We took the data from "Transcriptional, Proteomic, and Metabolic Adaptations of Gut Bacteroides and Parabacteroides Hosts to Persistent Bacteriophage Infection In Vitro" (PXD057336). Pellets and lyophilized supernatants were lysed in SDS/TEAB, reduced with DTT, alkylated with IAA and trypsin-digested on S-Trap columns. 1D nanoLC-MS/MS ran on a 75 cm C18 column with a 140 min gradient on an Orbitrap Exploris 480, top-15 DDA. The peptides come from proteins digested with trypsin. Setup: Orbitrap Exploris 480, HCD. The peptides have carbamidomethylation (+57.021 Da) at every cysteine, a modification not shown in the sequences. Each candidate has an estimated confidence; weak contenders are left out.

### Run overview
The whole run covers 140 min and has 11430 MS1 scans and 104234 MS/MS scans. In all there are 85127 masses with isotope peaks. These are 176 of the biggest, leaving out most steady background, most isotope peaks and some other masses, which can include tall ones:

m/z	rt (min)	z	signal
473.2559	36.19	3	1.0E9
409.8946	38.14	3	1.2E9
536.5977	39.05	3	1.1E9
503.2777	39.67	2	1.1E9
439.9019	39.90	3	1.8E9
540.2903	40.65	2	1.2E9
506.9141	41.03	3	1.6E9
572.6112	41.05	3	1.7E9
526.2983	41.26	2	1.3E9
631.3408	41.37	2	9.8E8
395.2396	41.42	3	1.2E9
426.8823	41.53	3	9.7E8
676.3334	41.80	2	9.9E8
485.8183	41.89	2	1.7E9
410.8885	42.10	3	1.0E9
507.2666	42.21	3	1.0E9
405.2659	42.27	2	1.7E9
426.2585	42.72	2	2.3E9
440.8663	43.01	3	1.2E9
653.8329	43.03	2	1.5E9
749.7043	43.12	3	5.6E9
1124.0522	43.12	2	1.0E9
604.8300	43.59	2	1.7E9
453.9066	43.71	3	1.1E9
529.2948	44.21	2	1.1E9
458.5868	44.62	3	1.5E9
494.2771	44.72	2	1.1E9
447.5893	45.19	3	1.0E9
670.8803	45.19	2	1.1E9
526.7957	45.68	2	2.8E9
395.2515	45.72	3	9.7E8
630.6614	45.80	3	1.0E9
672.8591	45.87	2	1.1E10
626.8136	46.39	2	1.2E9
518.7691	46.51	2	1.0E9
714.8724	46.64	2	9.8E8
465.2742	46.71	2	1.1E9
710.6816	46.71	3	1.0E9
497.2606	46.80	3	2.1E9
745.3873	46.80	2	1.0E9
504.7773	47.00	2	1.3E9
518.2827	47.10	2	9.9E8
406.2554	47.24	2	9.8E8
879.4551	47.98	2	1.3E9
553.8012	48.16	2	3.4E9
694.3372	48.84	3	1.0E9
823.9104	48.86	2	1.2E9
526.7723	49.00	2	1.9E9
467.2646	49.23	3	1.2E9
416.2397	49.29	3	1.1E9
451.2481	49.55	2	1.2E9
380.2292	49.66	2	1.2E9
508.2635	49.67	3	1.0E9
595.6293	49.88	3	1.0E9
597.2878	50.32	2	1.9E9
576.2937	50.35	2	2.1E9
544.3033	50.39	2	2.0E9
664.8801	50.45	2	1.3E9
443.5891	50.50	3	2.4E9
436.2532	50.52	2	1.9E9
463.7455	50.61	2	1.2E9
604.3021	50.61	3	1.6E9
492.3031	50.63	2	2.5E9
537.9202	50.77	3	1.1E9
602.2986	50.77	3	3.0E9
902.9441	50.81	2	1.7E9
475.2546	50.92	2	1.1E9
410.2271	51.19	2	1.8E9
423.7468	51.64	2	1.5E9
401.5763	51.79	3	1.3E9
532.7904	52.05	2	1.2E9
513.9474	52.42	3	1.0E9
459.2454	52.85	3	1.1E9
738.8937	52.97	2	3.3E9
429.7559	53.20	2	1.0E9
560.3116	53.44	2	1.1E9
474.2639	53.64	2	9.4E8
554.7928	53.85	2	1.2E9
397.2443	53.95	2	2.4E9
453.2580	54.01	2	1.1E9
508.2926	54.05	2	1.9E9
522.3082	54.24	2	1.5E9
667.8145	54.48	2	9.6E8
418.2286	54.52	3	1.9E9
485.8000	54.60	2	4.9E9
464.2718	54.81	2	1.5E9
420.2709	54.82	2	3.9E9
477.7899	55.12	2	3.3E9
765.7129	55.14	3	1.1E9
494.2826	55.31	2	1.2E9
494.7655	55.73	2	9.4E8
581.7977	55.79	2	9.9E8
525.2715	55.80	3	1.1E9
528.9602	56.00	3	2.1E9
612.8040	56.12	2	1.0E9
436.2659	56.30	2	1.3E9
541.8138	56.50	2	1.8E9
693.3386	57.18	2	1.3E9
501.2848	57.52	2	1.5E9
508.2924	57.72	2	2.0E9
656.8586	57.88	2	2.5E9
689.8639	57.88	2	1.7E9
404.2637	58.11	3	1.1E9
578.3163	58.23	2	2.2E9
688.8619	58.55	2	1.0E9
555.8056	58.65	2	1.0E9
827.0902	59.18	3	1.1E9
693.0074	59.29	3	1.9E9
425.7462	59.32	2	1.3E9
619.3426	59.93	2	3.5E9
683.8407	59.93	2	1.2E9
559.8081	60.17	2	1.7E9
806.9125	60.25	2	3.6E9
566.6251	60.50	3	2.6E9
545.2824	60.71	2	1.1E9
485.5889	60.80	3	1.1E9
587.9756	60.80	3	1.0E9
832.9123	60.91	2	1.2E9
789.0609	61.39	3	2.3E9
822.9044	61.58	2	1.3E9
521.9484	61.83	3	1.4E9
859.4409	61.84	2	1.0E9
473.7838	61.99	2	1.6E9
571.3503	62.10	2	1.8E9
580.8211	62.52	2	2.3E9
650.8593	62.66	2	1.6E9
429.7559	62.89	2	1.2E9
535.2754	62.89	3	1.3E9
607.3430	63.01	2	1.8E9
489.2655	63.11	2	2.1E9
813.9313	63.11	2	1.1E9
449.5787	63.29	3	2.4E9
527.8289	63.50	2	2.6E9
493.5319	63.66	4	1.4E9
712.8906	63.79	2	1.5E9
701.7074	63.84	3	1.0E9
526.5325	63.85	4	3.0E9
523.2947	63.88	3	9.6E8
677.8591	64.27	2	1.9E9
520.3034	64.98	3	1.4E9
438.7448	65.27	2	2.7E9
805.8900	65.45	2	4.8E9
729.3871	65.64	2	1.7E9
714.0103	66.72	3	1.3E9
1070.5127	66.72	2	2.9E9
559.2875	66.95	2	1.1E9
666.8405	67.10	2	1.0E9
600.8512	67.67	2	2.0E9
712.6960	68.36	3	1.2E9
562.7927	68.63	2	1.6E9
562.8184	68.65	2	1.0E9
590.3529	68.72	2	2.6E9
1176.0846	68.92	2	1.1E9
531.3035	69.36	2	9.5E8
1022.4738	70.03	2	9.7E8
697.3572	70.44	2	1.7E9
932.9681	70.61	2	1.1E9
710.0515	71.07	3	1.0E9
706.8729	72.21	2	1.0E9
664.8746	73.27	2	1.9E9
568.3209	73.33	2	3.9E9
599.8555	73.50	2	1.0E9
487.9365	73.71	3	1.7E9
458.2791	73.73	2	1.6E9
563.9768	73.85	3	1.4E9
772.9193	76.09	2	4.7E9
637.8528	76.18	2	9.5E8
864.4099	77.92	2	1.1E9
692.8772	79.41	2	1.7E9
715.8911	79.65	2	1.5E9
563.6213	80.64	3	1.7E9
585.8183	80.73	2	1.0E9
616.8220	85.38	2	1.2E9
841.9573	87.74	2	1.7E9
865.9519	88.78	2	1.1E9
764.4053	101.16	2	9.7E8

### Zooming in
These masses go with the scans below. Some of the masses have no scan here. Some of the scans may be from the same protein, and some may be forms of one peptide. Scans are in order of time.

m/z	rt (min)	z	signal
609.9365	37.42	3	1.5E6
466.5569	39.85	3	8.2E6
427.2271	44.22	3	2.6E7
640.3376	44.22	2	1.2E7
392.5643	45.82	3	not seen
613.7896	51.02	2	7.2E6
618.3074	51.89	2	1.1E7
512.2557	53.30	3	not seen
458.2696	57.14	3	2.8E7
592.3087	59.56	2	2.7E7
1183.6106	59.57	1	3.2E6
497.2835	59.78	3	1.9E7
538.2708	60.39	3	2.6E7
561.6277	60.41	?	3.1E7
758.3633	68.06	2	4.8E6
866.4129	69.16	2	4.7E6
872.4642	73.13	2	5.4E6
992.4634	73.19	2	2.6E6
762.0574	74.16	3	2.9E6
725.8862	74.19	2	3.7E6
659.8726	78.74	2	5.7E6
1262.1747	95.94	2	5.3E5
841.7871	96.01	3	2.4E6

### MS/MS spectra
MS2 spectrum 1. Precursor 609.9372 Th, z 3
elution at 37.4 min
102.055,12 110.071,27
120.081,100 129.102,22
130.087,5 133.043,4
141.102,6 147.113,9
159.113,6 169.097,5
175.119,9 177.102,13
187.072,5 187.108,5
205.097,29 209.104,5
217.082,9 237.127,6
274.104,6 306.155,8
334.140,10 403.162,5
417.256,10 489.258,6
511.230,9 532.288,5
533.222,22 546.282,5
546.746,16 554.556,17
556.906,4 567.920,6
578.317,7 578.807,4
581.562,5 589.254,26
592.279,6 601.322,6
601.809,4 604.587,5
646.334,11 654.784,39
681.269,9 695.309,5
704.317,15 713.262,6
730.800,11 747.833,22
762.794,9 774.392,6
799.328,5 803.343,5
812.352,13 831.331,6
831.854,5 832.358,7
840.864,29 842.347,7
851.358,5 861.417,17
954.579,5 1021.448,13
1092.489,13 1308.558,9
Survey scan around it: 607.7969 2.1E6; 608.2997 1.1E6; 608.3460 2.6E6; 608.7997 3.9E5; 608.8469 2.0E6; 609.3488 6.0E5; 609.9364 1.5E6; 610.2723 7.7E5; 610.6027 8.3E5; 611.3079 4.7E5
Candidate: FGESVSEACSQNDGGKR (near certain)
Ions assigned: 102.06 = Imm-E, 120.08 = Imm-F, 133.04 = Imm-C(cam), 159.11 = internal SV-CO, 169.10 = internal SV-H2O, 175.12 = y1, 177.10 = a2, 187.07 = internal GE, 187.11 = internal SV, 205.10 = b2, 217.08 = internal ES, 274.10 = internal GES, 334.14 = b3, 403.16 = b4-H2O, 417.26 = y4, 511.23 = y9 2+, 532.29 = y5, 546.75 = y10 2+, 654.78 = y12 2+, 695.31 = y13-H2O 2+, 704.32 = y13 2+, 747.83 = y14 2+, 774.39 = y7, 803.34 = y15-H2O 2+, 812.35 = y15 2+, 831.85 = y16-H2O 2+, 832.36 = y16-NH3 2+, 840.86 = y16 2+, 861.42 = y8, 1021.45 = y9, 1092.49 = y10, 1308.56 = y12

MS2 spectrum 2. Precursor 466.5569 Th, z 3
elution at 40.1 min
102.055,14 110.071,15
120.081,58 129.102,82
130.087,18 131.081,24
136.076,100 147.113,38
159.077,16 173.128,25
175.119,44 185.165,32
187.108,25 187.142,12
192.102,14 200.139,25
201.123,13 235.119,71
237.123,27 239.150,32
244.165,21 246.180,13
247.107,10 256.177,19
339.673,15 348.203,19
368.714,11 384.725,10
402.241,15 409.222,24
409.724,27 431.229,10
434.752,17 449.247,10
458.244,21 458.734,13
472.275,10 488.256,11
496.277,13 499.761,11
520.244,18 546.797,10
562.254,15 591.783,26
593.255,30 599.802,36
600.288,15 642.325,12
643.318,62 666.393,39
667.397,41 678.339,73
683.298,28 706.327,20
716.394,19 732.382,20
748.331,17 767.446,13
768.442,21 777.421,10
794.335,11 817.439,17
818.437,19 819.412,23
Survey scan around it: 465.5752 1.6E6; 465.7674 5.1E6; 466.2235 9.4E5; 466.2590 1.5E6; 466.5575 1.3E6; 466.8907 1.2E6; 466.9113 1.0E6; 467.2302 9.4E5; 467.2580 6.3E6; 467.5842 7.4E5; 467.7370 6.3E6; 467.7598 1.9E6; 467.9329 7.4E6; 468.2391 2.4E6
Candidate: VIADNHWSEGNR (very likely)
Ions assigned: 102.06 = Imm-E, 110.07 = Imm-H, 175.12 = y1, 185.17 = a2, 562.25 = y5, 593.26 = y10 2+, 748.33 = y6

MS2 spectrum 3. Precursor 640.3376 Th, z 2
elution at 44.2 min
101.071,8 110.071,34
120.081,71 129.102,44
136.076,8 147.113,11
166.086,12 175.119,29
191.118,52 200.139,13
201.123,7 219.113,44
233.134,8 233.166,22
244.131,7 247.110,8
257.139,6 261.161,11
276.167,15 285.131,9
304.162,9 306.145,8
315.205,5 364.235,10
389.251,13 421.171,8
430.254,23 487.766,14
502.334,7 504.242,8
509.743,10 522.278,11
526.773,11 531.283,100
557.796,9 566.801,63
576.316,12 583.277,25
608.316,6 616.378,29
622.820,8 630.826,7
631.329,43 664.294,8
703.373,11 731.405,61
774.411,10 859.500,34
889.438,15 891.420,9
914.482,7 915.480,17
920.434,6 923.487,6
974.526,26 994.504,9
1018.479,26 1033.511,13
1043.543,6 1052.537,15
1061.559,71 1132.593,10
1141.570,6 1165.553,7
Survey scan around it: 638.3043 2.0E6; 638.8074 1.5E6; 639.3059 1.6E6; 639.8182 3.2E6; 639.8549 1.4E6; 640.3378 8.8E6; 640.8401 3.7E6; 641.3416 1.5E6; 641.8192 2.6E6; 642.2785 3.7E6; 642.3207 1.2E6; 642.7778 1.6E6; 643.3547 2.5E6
Candidate: FASDKDNLITR (near certain)
Ions assigned: 120.08 = Imm-F, 175.12 = y1, 191.12 = a2, 219.11 = b2, 244.13 = internal DK, 276.17 = y2, 306.15 = b3, 389.25 = y3, 421.17 = b4, 430.25 = y7 2+, 487.77 = y8 2+, 502.33 = y4, 522.28 = y9-H2O 2+, 531.28 = y9 2+, 557.80 = y10-H2O 2+, 566.80 = y10 2+, 616.38 = y5, 631.33 = precursor-H2O 2+, 664.29 = b6, 731.41 = y6, 859.50 = y7, 891.42 = b8, 974.53 = y8, 1043.54 = y9-H2O, 1061.56 = y9, 1132.59 = y10
Another precursor seems to contribute: IFEDAAKAEER/2 at m/z 639.82, with 261.16 = b2, 304.16 = y2, 504.24 = y4, 703.37 = y6, 774.41 = y7, 889.44 = y8, 1018.48 = y9, 1165.55 = y10

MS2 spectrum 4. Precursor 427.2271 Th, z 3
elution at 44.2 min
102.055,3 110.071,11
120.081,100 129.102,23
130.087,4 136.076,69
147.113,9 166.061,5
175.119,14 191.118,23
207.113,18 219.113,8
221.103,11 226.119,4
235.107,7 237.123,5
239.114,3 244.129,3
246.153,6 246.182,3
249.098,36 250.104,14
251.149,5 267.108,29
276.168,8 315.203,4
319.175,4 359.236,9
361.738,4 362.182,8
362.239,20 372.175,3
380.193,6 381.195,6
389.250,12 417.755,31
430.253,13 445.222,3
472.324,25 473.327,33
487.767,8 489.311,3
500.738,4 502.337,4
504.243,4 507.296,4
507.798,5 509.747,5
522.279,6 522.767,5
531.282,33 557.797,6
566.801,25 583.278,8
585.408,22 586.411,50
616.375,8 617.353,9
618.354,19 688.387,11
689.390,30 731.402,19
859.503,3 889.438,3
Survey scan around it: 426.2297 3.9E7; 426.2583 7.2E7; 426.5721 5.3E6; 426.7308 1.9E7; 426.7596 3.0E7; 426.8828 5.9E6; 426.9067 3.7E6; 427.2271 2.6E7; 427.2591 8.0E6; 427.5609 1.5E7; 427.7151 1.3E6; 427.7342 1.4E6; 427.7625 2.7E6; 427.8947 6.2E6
Same neutral mass as scan 3, in a different charge state and at about the same time. Recurring here: scan 3's y4, y5, y6, y7, y7 2+, y8 2+, y9 2+ and y10 2+.
Candidate: FASDKDNLITR (near certain)
Ions assigned: 120.08 = Imm-F, 175.12 = y1, 191.12 = a2, 219.11 = b2, 276.17 = y2, 389.25 = y3, 430.25 = y7 2+, 487.77 = y8 2+, 502.34 = y4, 522.28 = y9-H2O 2+, 522.77 = y9-NH3 2+, 531.28 = y9 2+, 557.80 = y10-H2O 2+, 566.80 = y10 2+, 616.38 = y5, 731.40 = y6, 859.50 = y7

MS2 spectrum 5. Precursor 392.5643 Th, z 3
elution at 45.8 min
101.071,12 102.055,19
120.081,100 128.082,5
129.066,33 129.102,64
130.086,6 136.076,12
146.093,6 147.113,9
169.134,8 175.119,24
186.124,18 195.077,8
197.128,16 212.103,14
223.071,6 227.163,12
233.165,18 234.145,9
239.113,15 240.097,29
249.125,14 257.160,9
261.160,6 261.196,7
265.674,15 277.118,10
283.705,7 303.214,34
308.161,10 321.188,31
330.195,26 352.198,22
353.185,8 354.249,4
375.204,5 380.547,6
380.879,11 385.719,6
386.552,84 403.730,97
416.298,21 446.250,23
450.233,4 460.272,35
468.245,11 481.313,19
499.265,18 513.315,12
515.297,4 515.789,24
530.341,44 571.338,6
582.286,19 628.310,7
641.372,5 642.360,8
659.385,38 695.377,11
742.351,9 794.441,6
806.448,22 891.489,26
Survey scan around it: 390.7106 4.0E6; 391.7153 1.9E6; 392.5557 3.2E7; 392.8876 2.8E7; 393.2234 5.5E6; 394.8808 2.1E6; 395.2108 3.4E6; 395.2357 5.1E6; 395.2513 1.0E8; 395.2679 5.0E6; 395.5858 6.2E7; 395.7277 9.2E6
Candidate: VGKPVINFSSK (near certain)
Ions assigned: 120.08 = Imm-F, 129.10 = a2, 130.09 = y1-NH3, 147.11 = y1, 234.15 = y2, 375.20 = internal INF, 446.25 = y8 2+, 450.23 = y4-H2O, 468.25 = y4, 481.31 = b5, 582.29 = y5, 695.38 = y6, 794.44 = y7, 891.49 = y8
Another precursor seems to contribute: QQLFENIKR/3 at m/z 392.55, with 175.12 = y1, 303.21 = y2, 416.30 = y3, 530.34 = y4, 659.39 = y5, 806.45 = y6

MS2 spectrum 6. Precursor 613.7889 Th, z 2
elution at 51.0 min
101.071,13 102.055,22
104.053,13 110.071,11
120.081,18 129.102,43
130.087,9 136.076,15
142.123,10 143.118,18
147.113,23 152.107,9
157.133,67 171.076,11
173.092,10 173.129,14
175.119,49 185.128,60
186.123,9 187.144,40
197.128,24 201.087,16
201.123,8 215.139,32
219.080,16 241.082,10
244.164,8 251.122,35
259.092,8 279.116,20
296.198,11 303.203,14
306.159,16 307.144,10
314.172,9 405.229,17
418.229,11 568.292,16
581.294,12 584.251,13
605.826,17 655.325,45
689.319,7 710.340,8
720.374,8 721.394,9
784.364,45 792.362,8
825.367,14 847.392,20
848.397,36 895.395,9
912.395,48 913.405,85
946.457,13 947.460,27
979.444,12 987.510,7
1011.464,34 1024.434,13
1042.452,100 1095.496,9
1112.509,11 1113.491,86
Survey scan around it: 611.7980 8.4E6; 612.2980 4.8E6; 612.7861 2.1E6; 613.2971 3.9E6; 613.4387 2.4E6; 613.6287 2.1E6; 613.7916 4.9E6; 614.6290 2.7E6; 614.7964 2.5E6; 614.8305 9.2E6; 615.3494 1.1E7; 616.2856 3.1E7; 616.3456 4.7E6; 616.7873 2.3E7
Candidate: IAEEESYVMR (near certain)
Ions assigned: 102.06 = Imm-E, 104.05 = Imm-M, 136.08 = Imm-Y, 157.13 = a2, 173.09 = internal AE-CO, 175.12 = y1, 185.13 = b2, 201.09 = internal AE, 241.08 = internal EE-H2O, 259.09 = internal EE, 306.16 = y2, 314.17 = b3, 405.23 = y3, 568.29 = y4, 655.33 = y5, 784.36 = y6, 895.40 = y7-H2O, 913.41 = y7, 1024.43 = y8-H2O, 1042.45 = y8, 1113.49 = y9

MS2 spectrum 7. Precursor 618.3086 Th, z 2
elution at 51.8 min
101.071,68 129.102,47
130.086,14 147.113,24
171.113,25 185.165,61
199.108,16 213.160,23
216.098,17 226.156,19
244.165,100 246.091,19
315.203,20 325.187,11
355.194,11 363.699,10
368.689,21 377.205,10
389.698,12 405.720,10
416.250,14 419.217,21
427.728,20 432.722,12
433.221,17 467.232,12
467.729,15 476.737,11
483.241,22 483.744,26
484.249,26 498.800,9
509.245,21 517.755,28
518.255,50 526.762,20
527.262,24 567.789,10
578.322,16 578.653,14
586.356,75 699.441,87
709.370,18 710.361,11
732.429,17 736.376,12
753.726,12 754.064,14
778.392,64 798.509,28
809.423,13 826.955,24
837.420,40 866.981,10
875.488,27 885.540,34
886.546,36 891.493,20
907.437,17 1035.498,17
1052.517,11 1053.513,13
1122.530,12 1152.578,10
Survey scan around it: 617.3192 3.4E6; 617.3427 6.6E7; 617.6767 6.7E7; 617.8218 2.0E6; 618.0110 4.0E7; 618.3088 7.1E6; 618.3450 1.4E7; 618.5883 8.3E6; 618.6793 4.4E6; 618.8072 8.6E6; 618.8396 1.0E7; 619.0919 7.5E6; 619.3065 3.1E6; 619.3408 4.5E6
Candidate: ISQEPFMANAK (very likely)
Ions assigned: 101.07 = Imm-Q, 129.10 = y1-H2O, 130.09 = y1-NH3, 147.11 = y1, 389.70 = y7 2+, 509.25 = y9-H2O 2+, 518.26 = y9 2+, 778.39 = y7, 907.44 = y8, 1035.50 = y9, 1122.53 = y10
Another precursor seems to contribute: TPERPAGQQSVIGLTAPK/3 at m/z 617.34, with 199.11 = b2, 244.17 = y2, 315.20 = y3, 416.25 = y4, 586.36 = y6, 699.44 = y7, 709.37 = b7, 798.51 = y8, 837.42 = b8, 885.54 = y9, 1052.52 = b10

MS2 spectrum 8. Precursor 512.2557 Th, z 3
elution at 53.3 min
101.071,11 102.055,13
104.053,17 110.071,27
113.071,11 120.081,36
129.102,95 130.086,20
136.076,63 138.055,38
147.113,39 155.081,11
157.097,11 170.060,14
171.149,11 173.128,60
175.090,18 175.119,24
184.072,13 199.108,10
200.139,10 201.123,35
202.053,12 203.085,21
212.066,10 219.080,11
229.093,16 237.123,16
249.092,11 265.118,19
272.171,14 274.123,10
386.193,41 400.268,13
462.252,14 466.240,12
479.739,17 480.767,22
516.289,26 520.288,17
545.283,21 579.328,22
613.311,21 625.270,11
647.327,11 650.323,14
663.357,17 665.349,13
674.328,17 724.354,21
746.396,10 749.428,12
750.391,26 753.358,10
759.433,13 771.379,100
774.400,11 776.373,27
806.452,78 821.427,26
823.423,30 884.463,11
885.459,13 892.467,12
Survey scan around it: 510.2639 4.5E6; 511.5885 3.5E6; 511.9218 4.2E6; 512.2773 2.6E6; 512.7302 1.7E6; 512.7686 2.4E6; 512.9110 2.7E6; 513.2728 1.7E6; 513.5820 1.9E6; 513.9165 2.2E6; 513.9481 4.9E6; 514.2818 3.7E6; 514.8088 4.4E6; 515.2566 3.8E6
Candidate: NNGVTYLPEGGFHK isolated at M+2 (very likely)
Ions assigned: 102.06 = Imm-E, 110.07 = Imm-H, 120.08 = Imm-F, 129.10 = y1-H2O, 130.09 = y1-NH3, 136.08 = Imm-Y, 147.11 = y1, 212.07 = b2-NH3, 229.09 = b2, 386.19 = y7 2+, 545.28 = y5, 625.27 = internal PEGGFH, 674.33 = y6, 771.38 = y7, 884.46 = y8, 885.46 = y8 isotope

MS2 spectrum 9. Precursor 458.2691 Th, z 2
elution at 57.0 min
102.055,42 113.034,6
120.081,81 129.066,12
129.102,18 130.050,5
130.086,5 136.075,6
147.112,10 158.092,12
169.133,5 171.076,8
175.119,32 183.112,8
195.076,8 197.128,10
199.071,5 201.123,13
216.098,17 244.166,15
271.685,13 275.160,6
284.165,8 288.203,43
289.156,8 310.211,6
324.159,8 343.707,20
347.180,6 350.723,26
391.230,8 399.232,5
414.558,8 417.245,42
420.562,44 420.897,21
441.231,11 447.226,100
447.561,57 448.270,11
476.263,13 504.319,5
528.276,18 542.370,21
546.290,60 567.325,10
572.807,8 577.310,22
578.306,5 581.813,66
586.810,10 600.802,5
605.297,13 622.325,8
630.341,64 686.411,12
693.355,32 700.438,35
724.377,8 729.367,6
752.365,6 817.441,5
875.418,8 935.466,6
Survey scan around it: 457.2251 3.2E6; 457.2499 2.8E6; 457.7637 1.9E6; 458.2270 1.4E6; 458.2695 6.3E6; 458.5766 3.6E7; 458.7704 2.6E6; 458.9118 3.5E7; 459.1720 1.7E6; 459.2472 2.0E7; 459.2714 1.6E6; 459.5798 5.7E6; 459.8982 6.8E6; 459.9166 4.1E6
Candidate: TNPVLFPK (near certain)
Ions assigned: 120.08 = Imm-F, 129.10 = y1-H2O, 130.09 = y1-NH3, 147.11 = y1, 199.07 = b2-NH3, 216.10 = b2, 244.17 = y2, 350.72 = y6 2+, 391.23 = y3, 399.23 = y7-NH3 2+, 504.32 = y4, 700.44 = y6

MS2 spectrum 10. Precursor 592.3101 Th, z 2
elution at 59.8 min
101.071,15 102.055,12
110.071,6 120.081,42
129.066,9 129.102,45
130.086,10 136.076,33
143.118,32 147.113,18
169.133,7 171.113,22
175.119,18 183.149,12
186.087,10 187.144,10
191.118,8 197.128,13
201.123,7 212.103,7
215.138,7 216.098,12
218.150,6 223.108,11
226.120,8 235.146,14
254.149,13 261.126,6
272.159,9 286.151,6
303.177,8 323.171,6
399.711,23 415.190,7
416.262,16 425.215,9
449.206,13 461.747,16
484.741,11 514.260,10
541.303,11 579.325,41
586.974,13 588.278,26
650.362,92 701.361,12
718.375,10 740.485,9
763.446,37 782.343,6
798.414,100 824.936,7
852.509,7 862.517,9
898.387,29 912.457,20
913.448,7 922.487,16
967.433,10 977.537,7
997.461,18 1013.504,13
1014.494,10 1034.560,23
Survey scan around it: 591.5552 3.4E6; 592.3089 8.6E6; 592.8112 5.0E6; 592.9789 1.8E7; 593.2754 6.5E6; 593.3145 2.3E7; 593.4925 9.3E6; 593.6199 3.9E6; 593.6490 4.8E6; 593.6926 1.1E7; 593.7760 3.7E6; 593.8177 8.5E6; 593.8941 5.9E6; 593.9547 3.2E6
Candidate: GLTNPIYYSR (near certain)
Ions assigned: 136.08 = Imm-Y, 143.12 = a2, 171.11 = b2, 175.12 = y1, 254.15 = b3-H2O, 272.16 = b3, 399.71 = y6 2+, 425.22 = y3, 588.28 = y4, 701.36 = y5, 798.41 = y6, 912.46 = y7, 1013.50 = y8
Another precursor seems to contribute: QGDTVNKGDVIAYIQR/3 at m/z 592.98, with 186.09 = b2, 303.18 = y2, 416.26 = y3, 579.33 = y4, 650.36 = y5, 763.45 = y6, 862.52 = y7, 977.54 = y8, 1034.56 = y9

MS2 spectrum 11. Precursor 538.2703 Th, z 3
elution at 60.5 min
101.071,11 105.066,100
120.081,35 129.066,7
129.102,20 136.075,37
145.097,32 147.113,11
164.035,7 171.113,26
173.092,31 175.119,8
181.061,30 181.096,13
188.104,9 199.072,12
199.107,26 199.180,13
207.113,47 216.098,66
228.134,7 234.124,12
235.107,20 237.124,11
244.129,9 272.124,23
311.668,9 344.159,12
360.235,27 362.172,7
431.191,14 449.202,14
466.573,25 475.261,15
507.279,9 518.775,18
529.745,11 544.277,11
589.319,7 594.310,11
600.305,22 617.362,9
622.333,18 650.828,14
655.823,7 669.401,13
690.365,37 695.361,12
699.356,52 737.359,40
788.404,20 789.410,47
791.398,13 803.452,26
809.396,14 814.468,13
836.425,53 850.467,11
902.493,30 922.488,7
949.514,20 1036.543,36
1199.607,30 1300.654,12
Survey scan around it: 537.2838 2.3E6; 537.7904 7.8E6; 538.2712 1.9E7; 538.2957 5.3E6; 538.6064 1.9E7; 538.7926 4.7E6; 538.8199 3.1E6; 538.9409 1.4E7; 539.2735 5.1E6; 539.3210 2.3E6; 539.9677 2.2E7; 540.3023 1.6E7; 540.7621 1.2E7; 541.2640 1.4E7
Candidate: SQPTYSIVDFDKGR (near certain)
Ions assigned: 101.07 = Imm-Q, 120.08 = Imm-F, 136.08 = Imm-Y, 171.11 = internal PT-CO, 175.12 = y1, 181.10 = internal PT-H2O, 188.10 = a2, 199.07 = b2-NH3, 199.11 = internal PT, 216.10 = b2, 244.13 = internal DK, 311.67 = y5 2+, 344.16 = internal PTY-H2O, 360.24 = y3, 362.17 = internal PTY, 449.20 = internal PTYS, 466.57 = y12 3+, 475.26 = y4, 518.78 = y9 2+, 600.31 = y10 2+, 622.33 = y5, 650.83 = y11 2+, 699.36 = y12 2+, 737.36 = y6, 836.43 = y7, 949.51 = y8, 1036.54 = y9, 1199.61 = y10, 1300.65 = y11
Another precursor seems to contribute: SFLNTQLNTSTTGTK/3 at m/z 538.28, with 147.11 = y1, 235.11 = b2, 507.28 = y5, 594.31 = y6, 695.36 = y7, 809.40 = y8, 922.49 = y9

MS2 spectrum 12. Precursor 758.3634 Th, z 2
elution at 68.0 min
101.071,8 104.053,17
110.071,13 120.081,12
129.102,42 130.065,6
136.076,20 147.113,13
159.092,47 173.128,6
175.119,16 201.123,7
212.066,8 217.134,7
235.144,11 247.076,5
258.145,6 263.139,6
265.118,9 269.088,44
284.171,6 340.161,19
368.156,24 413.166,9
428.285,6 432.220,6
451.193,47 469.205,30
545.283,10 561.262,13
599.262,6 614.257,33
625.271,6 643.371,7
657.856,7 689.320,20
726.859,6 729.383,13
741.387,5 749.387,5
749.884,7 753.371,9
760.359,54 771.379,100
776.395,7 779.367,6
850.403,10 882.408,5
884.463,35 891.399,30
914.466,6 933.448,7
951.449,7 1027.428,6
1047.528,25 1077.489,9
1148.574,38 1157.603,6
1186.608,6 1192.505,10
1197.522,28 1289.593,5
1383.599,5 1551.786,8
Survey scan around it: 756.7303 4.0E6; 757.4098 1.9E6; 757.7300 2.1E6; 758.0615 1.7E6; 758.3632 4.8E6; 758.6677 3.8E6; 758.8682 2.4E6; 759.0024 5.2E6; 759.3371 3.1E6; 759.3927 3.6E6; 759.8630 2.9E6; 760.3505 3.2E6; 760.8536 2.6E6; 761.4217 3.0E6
Candidate: N(-nh3)NGVTYLPEGGFHK (long shot) or NN(-nh3)GVTYLPEGGFHK (long shot)
The peaks do not settle the modification site.
Ions assigned, assuming the first: 110.07 = Imm-H, 120.08 = Imm-F, 129.10 = y1-H2O, 136.08 = Imm-Y, 147.11 = y1, 173.13 = internal VT-CO, 201.12 = internal VT, 212.07 = b2, 258.15 = internal GVT, 265.12 = internal TY, 269.09 = b3, 284.17 = y2, 340.16 = a4, 368.16 = b4, 451.19 = b5-H2O, 469.21 = b5, 545.28 = y5, 614.26 = b6-H2O, 625.27 = internal PEGGFH, 753.37 = y7-H2O, 771.38 = y7, 884.46 = y8, 1047.53 = y9, 1148.57 = y10

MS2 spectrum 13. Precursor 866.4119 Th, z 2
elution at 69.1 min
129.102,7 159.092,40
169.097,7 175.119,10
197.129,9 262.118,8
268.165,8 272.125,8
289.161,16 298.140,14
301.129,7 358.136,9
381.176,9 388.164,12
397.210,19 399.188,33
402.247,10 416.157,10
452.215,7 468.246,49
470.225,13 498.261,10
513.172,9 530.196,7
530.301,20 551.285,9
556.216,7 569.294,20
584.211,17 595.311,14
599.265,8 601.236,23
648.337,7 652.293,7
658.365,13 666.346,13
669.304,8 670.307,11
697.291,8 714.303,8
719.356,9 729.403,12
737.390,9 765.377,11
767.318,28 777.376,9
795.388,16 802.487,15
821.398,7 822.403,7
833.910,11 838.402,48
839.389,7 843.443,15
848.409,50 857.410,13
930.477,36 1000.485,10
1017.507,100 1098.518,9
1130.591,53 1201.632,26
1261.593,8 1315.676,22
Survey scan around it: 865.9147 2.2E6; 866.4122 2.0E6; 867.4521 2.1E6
Candidate: DGGWNALSSNAQGAINR isolated at M+1 (near certain)
Ions assigned: 159.09 = Imm-W, 175.12 = y1, 289.16 = y2, 301.13 = internal WN, 388.16 = a4, 402.25 = y3, 416.16 = b4, 513.17 = b5-NH3, 530.20 = b5, 530.30 = y5, 584.21 = b6-NH3, 601.24 = b6, 658.37 = y6, 697.29 = b7-NH3, 729.40 = y7, 843.44 = y8, 857.41 = precursor-NH3 2+, 930.48 = y9, 1000.49 = y10-NH3, 1017.51 = y10, 1130.59 = y11, 1201.63 = y12, 1315.68 = y13

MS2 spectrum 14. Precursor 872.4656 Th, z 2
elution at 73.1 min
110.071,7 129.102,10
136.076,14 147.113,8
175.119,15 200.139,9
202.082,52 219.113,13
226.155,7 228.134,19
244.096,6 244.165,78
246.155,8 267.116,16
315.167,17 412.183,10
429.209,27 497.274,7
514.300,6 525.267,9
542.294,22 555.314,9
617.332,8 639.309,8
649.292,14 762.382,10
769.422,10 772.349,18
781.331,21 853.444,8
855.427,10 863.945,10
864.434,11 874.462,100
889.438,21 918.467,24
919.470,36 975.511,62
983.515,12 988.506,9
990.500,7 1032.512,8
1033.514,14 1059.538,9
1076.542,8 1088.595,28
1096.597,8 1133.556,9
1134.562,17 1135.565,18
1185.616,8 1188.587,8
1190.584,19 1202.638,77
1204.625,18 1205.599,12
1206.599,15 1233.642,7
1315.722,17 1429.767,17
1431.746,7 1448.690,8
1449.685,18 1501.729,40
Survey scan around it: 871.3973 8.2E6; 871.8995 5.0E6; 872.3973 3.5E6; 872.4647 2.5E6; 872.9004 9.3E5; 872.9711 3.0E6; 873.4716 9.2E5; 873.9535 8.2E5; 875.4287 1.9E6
Candidate: SNININLTPTTEASIR (near certain)
Ions assigned: 175.12 = y1, 200.14 = internal NI-CO, 202.08 = b2, 228.13 = internal NI, 315.17 = b3, 412.18 = b4-NH3, 429.21 = b4, 514.30 = a5, 525.27 = b5-NH3, 542.29 = b5, 639.31 = b6-NH3, 769.42 = b7, 853.44 = b8-NH3, 863.95 = precursor-NH3 2+, 874.46 = y8, 975.51 = y9, 1088.60 = y10, 1185.62 = y11-NH3, 1202.64 = y11, 1315.72 = y12, 1429.77 = y13
Another precursor seems to contribute: DAVEAAEAVGATQDELR/2 at m/z 872.92, with 889.44 = y8, 988.51 = y9, 1059.54 = y10, 1188.59 = y11

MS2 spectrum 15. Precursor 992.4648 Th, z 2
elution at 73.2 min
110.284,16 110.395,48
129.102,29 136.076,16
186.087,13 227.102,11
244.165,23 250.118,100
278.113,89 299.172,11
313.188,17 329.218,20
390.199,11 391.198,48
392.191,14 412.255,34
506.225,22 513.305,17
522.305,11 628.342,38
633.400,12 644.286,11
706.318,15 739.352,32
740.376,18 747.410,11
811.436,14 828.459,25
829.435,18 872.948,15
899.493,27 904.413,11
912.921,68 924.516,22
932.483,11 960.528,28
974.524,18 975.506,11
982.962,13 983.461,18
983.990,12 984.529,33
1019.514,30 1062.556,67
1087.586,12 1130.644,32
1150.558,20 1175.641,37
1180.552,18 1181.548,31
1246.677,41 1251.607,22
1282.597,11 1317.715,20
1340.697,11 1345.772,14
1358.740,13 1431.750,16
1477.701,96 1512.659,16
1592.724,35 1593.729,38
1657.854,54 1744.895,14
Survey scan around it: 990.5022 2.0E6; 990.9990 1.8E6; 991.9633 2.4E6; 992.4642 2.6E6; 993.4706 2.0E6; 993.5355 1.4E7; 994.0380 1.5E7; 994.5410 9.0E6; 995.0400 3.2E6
Candidate: NYLDPETMSNAYATPAPK isolated at M+1 (near certain)
Ions assigned: 129.10 = y1-H2O, 136.08 = Imm-Y, 244.17 = y2, 250.12 = a2, 278.11 = b2, 391.20 = b3, 412.26 = y4, 506.23 = b4, 513.31 = y5, 739.35 = y14 2+, 747.41 = y7, 932.48 = y9, 982.96 = precursor-H2O 2+, 983.46 = precursor-H2O 2+ isotope, 1019.51 = y10, 1150.56 = y11, 1251.61 = y12, 1477.70 = y14, 1592.72 = y15, 1593.73 = y15 isotope

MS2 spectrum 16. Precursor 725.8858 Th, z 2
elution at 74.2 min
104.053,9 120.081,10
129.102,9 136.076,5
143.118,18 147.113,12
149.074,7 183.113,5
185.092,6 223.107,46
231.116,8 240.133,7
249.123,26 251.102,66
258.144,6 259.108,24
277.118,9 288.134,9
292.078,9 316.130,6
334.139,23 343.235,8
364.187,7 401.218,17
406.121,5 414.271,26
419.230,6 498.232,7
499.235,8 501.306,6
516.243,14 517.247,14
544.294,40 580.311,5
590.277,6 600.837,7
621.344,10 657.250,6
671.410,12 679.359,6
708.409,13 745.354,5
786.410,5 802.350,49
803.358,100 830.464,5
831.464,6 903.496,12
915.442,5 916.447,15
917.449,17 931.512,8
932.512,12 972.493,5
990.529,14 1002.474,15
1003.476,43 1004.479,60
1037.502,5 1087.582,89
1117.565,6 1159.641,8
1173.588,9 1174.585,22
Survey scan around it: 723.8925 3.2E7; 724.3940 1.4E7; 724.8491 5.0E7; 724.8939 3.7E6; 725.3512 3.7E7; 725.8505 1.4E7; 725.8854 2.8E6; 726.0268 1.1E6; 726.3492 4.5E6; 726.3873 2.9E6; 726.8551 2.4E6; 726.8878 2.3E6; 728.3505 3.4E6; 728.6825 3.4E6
Candidate: SYIPSTMGLSAPVK (near certain)
Ions assigned: 104.05 = Imm-M, 129.10 = y1-H2O, 136.08 = Imm-Y, 147.11 = y1, 223.11 = a2, 240.13 = internal GLS-H2O, 251.10 = b2, 258.14 = internal GLS, 343.24 = y3, 364.19 = b3, 414.27 = y4, 501.31 = y5, 544.29 = y11 2+, 600.84 = y12 2+, 671.41 = y7, 903.50 = y9, 990.53 = y10, 1037.50 = b10, 1087.58 = y11
Another precursor seems to contribute: EFGISIPDDQAEK/2 at m/z 724.85, with 277.12 = b2, 334.14 = b3, 590.28 = y5, 915.44 = y8, 1002.47 = y9

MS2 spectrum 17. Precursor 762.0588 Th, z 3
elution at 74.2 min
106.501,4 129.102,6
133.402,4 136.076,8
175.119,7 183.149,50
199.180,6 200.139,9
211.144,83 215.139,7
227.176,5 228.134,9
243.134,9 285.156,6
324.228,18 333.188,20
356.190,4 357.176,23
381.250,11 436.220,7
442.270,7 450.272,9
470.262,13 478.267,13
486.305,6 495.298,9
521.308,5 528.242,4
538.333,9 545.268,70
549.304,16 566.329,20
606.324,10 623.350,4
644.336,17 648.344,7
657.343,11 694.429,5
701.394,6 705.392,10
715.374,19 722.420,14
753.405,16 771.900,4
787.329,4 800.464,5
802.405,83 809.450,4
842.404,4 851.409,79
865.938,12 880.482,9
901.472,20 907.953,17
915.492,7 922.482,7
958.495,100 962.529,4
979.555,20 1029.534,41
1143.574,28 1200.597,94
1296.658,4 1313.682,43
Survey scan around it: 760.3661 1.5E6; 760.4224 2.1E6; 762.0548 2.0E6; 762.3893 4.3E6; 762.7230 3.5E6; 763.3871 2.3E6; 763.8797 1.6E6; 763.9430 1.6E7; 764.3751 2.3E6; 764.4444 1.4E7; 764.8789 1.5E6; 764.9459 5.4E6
Candidate: IENILPGGSEDMIDVSGAPNKK (very likely)
Ions assigned: 129.10 = y1-H2O, 215.14 = a2, 243.13 = b2, 357.18 = b3, 442.27 = a4, 470.26 = b4, 486.31 = y4, 701.39 = y7, 800.46 = y8, 842.40 = y17-H2O 2+, 851.41 = y17 2+, 907.95 = y18 2+, 915.49 = y9

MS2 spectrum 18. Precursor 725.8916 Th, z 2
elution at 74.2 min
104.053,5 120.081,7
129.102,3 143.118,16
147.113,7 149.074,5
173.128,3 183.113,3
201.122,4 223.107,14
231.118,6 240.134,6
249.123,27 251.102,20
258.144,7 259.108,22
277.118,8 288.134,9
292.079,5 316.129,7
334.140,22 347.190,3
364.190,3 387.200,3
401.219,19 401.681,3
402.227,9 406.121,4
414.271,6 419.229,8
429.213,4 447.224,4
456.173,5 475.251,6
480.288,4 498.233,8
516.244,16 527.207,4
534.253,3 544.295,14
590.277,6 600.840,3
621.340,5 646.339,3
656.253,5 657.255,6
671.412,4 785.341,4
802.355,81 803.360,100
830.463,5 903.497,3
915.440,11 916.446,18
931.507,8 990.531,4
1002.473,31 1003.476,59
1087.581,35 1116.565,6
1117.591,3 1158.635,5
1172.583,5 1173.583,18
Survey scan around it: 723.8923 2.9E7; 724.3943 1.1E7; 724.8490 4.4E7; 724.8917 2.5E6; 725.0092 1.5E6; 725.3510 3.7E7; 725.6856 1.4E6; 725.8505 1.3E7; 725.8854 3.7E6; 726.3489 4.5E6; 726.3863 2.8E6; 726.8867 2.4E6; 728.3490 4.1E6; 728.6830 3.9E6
Same precursor as scan 16 and at about the same time. The peaks in common include that scan's y1, y4, y7, y9, y10, y11, y11 2+ and y12 2+.
Candidate: SYIPSTMGLSAPVK (very likely)
Ions assigned: 104.05 = Imm-M, 129.10 = y1-H2O, 147.11 = y1, 223.11 = a2, 251.10 = b2, 364.19 = b3, 414.27 = y4, 544.30 = y11 2+, 600.84 = y12 2+, 671.41 = y7, 903.50 = y9, 990.53 = y10, 1087.58 = y11
Another precursor seems to contribute: EFGISIPDDQAEK/2 at m/z 724.85, with 277.12 = b2, 334.14 = b3, 347.19 = y3, 447.22 = b4, 475.25 = y4, 534.25 = b5, 590.28 = y5, 802.36 = y7, 915.44 = y8, 1002.47 = y9, 1172.58 = y11

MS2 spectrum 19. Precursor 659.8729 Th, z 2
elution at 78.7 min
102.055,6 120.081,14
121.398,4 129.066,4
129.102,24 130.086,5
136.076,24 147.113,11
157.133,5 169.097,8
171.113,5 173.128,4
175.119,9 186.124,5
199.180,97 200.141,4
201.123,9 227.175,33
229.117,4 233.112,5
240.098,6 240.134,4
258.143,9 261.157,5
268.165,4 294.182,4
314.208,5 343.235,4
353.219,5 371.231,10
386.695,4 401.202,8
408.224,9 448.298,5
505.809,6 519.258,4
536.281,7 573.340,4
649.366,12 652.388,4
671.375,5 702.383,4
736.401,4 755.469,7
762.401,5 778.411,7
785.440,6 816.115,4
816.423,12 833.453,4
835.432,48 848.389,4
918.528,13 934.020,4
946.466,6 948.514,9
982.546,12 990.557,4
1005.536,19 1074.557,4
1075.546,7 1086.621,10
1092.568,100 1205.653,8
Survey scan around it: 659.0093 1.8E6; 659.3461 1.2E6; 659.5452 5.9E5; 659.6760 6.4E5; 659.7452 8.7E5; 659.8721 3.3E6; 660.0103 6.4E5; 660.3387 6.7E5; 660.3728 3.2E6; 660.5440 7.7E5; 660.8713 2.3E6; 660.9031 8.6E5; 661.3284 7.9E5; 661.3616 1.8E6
Candidate: IISGLGELQNFK (near certain)
Ions assigned: 102.06 = Imm-E, 120.08 = Imm-F, 129.10 = y1-H2O, 130.09 = y1-NH3, 147.11 = y1, 171.11 = internal GL, 173.13 = internal IS-CO, 199.18 = a2, 201.12 = internal IS, 227.18 = b2, 240.13 = internal ISG-H2O, 258.14 = internal ISG, 294.18 = y2, 314.21 = b3, 343.24 = a4, 353.22 = b4-H2O, 371.23 = b4, 408.22 = y3, 519.26 = y4-NH3, 536.28 = y4, 649.37 = y5, 778.41 = y6, 835.43 = y7, 948.51 = y8, 1005.54 = y9, 1074.56 = y10-H2O, 1075.55 = y10-NH3, 1092.57 = y10, 1205.65 = y11

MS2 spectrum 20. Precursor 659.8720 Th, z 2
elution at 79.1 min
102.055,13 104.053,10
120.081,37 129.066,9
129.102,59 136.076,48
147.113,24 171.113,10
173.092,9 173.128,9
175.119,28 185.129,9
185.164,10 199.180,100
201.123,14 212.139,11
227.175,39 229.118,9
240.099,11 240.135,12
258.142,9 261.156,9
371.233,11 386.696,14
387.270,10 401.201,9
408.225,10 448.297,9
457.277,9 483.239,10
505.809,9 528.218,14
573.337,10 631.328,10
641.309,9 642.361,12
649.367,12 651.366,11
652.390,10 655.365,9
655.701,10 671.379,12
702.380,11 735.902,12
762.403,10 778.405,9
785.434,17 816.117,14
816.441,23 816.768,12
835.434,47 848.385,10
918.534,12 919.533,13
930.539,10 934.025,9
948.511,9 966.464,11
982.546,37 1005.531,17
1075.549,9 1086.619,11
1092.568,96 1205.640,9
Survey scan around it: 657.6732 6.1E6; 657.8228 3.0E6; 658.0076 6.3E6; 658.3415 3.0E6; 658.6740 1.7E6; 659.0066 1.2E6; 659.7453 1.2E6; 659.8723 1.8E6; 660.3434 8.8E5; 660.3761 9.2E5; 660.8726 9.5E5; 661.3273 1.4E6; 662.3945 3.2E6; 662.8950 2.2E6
Same precursor as scan 19 and at about the same time. Shared peaks include scan 19's y3, y5, y6, y7, y8, y9, y10 and y11.
Candidate: IISGLGELQNFK (near certain)
Ions assigned: 102.06 = Imm-E, 120.08 = Imm-F, 129.10 = y1-H2O, 147.11 = y1, 199.18 = a2, 227.18 = b2, 240.14 = internal ISG-H2O, 258.14 = internal ISG, 371.23 = b4, 408.23 = y3, 649.37 = y5, 651.37 = precursor-NH3 2+, 778.41 = y6, 835.43 = y7, 948.51 = y8, 1005.53 = y9, 1075.55 = y10-NH3, 1092.57 = y10, 1205.64 = y11

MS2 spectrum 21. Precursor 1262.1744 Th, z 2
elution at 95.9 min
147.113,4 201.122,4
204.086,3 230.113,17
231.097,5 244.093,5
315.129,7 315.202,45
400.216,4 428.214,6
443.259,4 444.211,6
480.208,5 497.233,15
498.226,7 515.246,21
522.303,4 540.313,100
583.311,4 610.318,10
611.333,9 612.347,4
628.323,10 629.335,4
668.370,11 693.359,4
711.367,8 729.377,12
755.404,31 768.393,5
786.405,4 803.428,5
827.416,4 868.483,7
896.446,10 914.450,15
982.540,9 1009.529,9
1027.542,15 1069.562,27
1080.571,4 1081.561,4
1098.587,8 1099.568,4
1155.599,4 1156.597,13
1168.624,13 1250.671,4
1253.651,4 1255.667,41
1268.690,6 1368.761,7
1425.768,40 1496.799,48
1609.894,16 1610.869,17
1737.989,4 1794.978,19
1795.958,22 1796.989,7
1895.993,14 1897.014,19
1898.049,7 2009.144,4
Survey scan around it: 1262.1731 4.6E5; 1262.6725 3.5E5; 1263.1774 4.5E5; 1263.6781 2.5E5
Candidate: SIDQALTGQIAGLSVSNISGAPGAPAK (near certain)
Ions assigned: 147.11 = y1, 201.12 = b2, 244.09 = internal DQ, 315.13 = internal DQA, 315.20 = y3, 400.22 = internal LTGQ, 428.21 = internal IDQA, 443.26 = y5, 444.21 = b4, 497.23 = b5-H2O, 498.23 = b5-NH3, 515.25 = b5, 540.31 = y6, 610.32 = b6-H2O, 628.32 = b6, 668.37 = y8, 711.37 = b7-H2O, 729.38 = b7, 755.40 = y9, 768.39 = b8-H2O, 786.41 = b8, 868.48 = y10, 896.45 = b9-H2O, 914.45 = b9, 982.54 = y11, 1009.53 = b10-H2O, 1027.54 = b10, 1069.56 = y12, 1080.57 = b11-H2O, 1081.56 = b11-NH3, 1098.59 = b11, 1155.60 = b12, 1168.62 = y13, 1250.67 = b13-H2O, 1253.65 = precursor-NH3 2+, 1255.67 = y14, 1268.69 = b13, 1368.76 = y15, 1425.77 = y16, 1496.80 = y17, 1609.89 = y18, 1794.98 = y20, 1895.99 = y21

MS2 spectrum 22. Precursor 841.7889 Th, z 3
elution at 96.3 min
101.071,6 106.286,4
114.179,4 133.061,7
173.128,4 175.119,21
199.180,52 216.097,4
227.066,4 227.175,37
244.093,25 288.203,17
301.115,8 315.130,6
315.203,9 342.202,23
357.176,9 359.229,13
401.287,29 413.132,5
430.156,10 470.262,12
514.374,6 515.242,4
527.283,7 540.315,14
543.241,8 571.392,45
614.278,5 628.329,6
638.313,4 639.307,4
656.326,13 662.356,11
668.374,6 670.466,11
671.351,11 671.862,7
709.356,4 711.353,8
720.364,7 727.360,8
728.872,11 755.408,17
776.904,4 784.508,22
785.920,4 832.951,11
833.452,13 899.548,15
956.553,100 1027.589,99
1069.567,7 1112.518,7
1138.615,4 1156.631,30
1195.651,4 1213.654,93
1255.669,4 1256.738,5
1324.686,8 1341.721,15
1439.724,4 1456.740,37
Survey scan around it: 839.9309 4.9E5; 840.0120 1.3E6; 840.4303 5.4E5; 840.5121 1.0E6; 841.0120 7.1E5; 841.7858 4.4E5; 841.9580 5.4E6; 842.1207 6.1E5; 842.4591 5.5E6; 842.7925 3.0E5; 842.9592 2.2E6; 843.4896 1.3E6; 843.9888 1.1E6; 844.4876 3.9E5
Same neutral mass as scan 21, in a different charge state and at about the same time. Shared peaks include that scan's b5, b6, y3, y6, y8, y9, y12 and y14.
Candidate: SIDQALTGQIAGLSVSNISGAPGAPAK (very likely)
Ions assigned: 101.07 = Imm-Q, 173.13 = a2, 315.20 = y3, 515.24 = b5, 540.32 = y6, 628.33 = b6, 668.37 = y8, 755.41 = y9, 1069.57 = y12, 1255.67 = y14
Another precursor seems to contribute: LLDQGEAGDNVGLLLR/2 at m/z 841.96, with 175.12 = y1, 227.18 = b2, 288.20 = y2, 342.20 = b3, 401.29 = y3, 470.26 = b4, 514.37 = y4, 527.28 = b5, 571.39 = y5, 656.33 = b6, 670.47 = y6, 727.36 = b7, 784.51 = y7, 956.55 = y9, 1027.59 = y10, 1112.52 = b11, 1156.63 = y11, 1213.65 = y12, 1341.72 = y13, 1456.74 = y14

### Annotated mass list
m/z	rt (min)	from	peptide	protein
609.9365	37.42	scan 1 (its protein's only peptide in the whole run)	FGESVSEACSQNDGGKR	Bacterial alpha-L-rhamnosidase (A0A6N2R2B4) (rests on one peptide)
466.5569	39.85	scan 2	VIADNHWSEGNR	TonB-dependent receptor (A0AAQ0LNI3)
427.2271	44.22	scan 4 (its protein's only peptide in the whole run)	FASDKDNLITR	aguA (rests on one peptide)
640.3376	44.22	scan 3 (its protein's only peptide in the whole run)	FASDKDNLITR	aguA (rests on one peptide)
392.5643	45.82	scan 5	VGKPVINFSSK	TonB dependent receptor (A0A6N2RSA9)
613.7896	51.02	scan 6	IAEEESYVMR	TonB dependent receptor (A0A6N2RSA9)
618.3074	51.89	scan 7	ISQEPFMANAK	TonB dependent receptor (A0A6N2RSA9)
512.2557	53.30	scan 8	NNGVTYLPEGGFHK isolated at M+2	TonB dependent receptor (A0A6N2RSA9)
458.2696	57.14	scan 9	TNPVLFPK	TonB-dependent receptor (A0AAQ0LNI3)
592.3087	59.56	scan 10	GLTNPIYYSR	TonB dependent receptor (A0A6N2RSA9)
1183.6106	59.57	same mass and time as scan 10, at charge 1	GLTNPIYYSR	TonB dependent receptor (A0A6N2RSA9)
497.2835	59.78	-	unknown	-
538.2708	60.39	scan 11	SQPTYSIVDFDKGR	TonB dependent receptor (A0A6N2RSA9)
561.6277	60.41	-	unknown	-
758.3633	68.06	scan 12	N(-nh3)NGVTYLPEGGFHK (only a guess)	TonB dependent receptor (A0A6N2RSA9), if the peptide is right
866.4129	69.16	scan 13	DGGWNALSSNAQGAINR isolated at M+1	TonB dependent receptor (A0A6N2RSA9)
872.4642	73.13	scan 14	SNININLTPTTEASIR	TonB-dependent receptor (A0AAQ0LNI3)
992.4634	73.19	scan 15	NYLDPETMSNAYATPAPK isolated at M+1	TonB dependent receptor (A0A6N2RSA9)
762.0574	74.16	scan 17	IENILPGGSEDMIDVSGAPNKK	TonB dependent receptor (A0A6N2RSA9)
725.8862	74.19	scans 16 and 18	SYIPSTMGLSAPVK	TonB-dependent receptor (A0AAQ0LNI3)
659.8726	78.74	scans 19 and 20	IISGLGELQNFK	TonB dependent receptor (A0A6N2RSA9)
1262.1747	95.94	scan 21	SIDQALTGQIAGLSVSNISGAPGAPAK	TonB dependent receptor (A0A6N2RSA9)
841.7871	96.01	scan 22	SIDQALTGQIAGLSVSNISGAPGAPAK	TonB dependent receptor (A0A6N2RSA9)

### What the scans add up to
- Scans 2, 9, 14, 16 and 18: 4 peptides of TonB-dependent receptor (DWX27_11935, A0AAQ0LNI3, Bacteroides intestinalis). These scans cover residues 380-395, 420-427, 756-769 and 949-960 of its 1058 residues.
- Scans 5, 6, 7, 8, 10, 11, 13, 15, 17, 19, 20, 21 and 22: 11 peptides of TonB dependent receptor (BILFYP9_00767, A0A6N2RSA9, Bacteroides intestinalis). These scans cover residues 149-175, 262-272, 316-344, 435-444, 525-534, 542-555, 685-695, 726-747, 951-964 and 1061-1078 of its 1088 residues. Scan 12 may belong here too.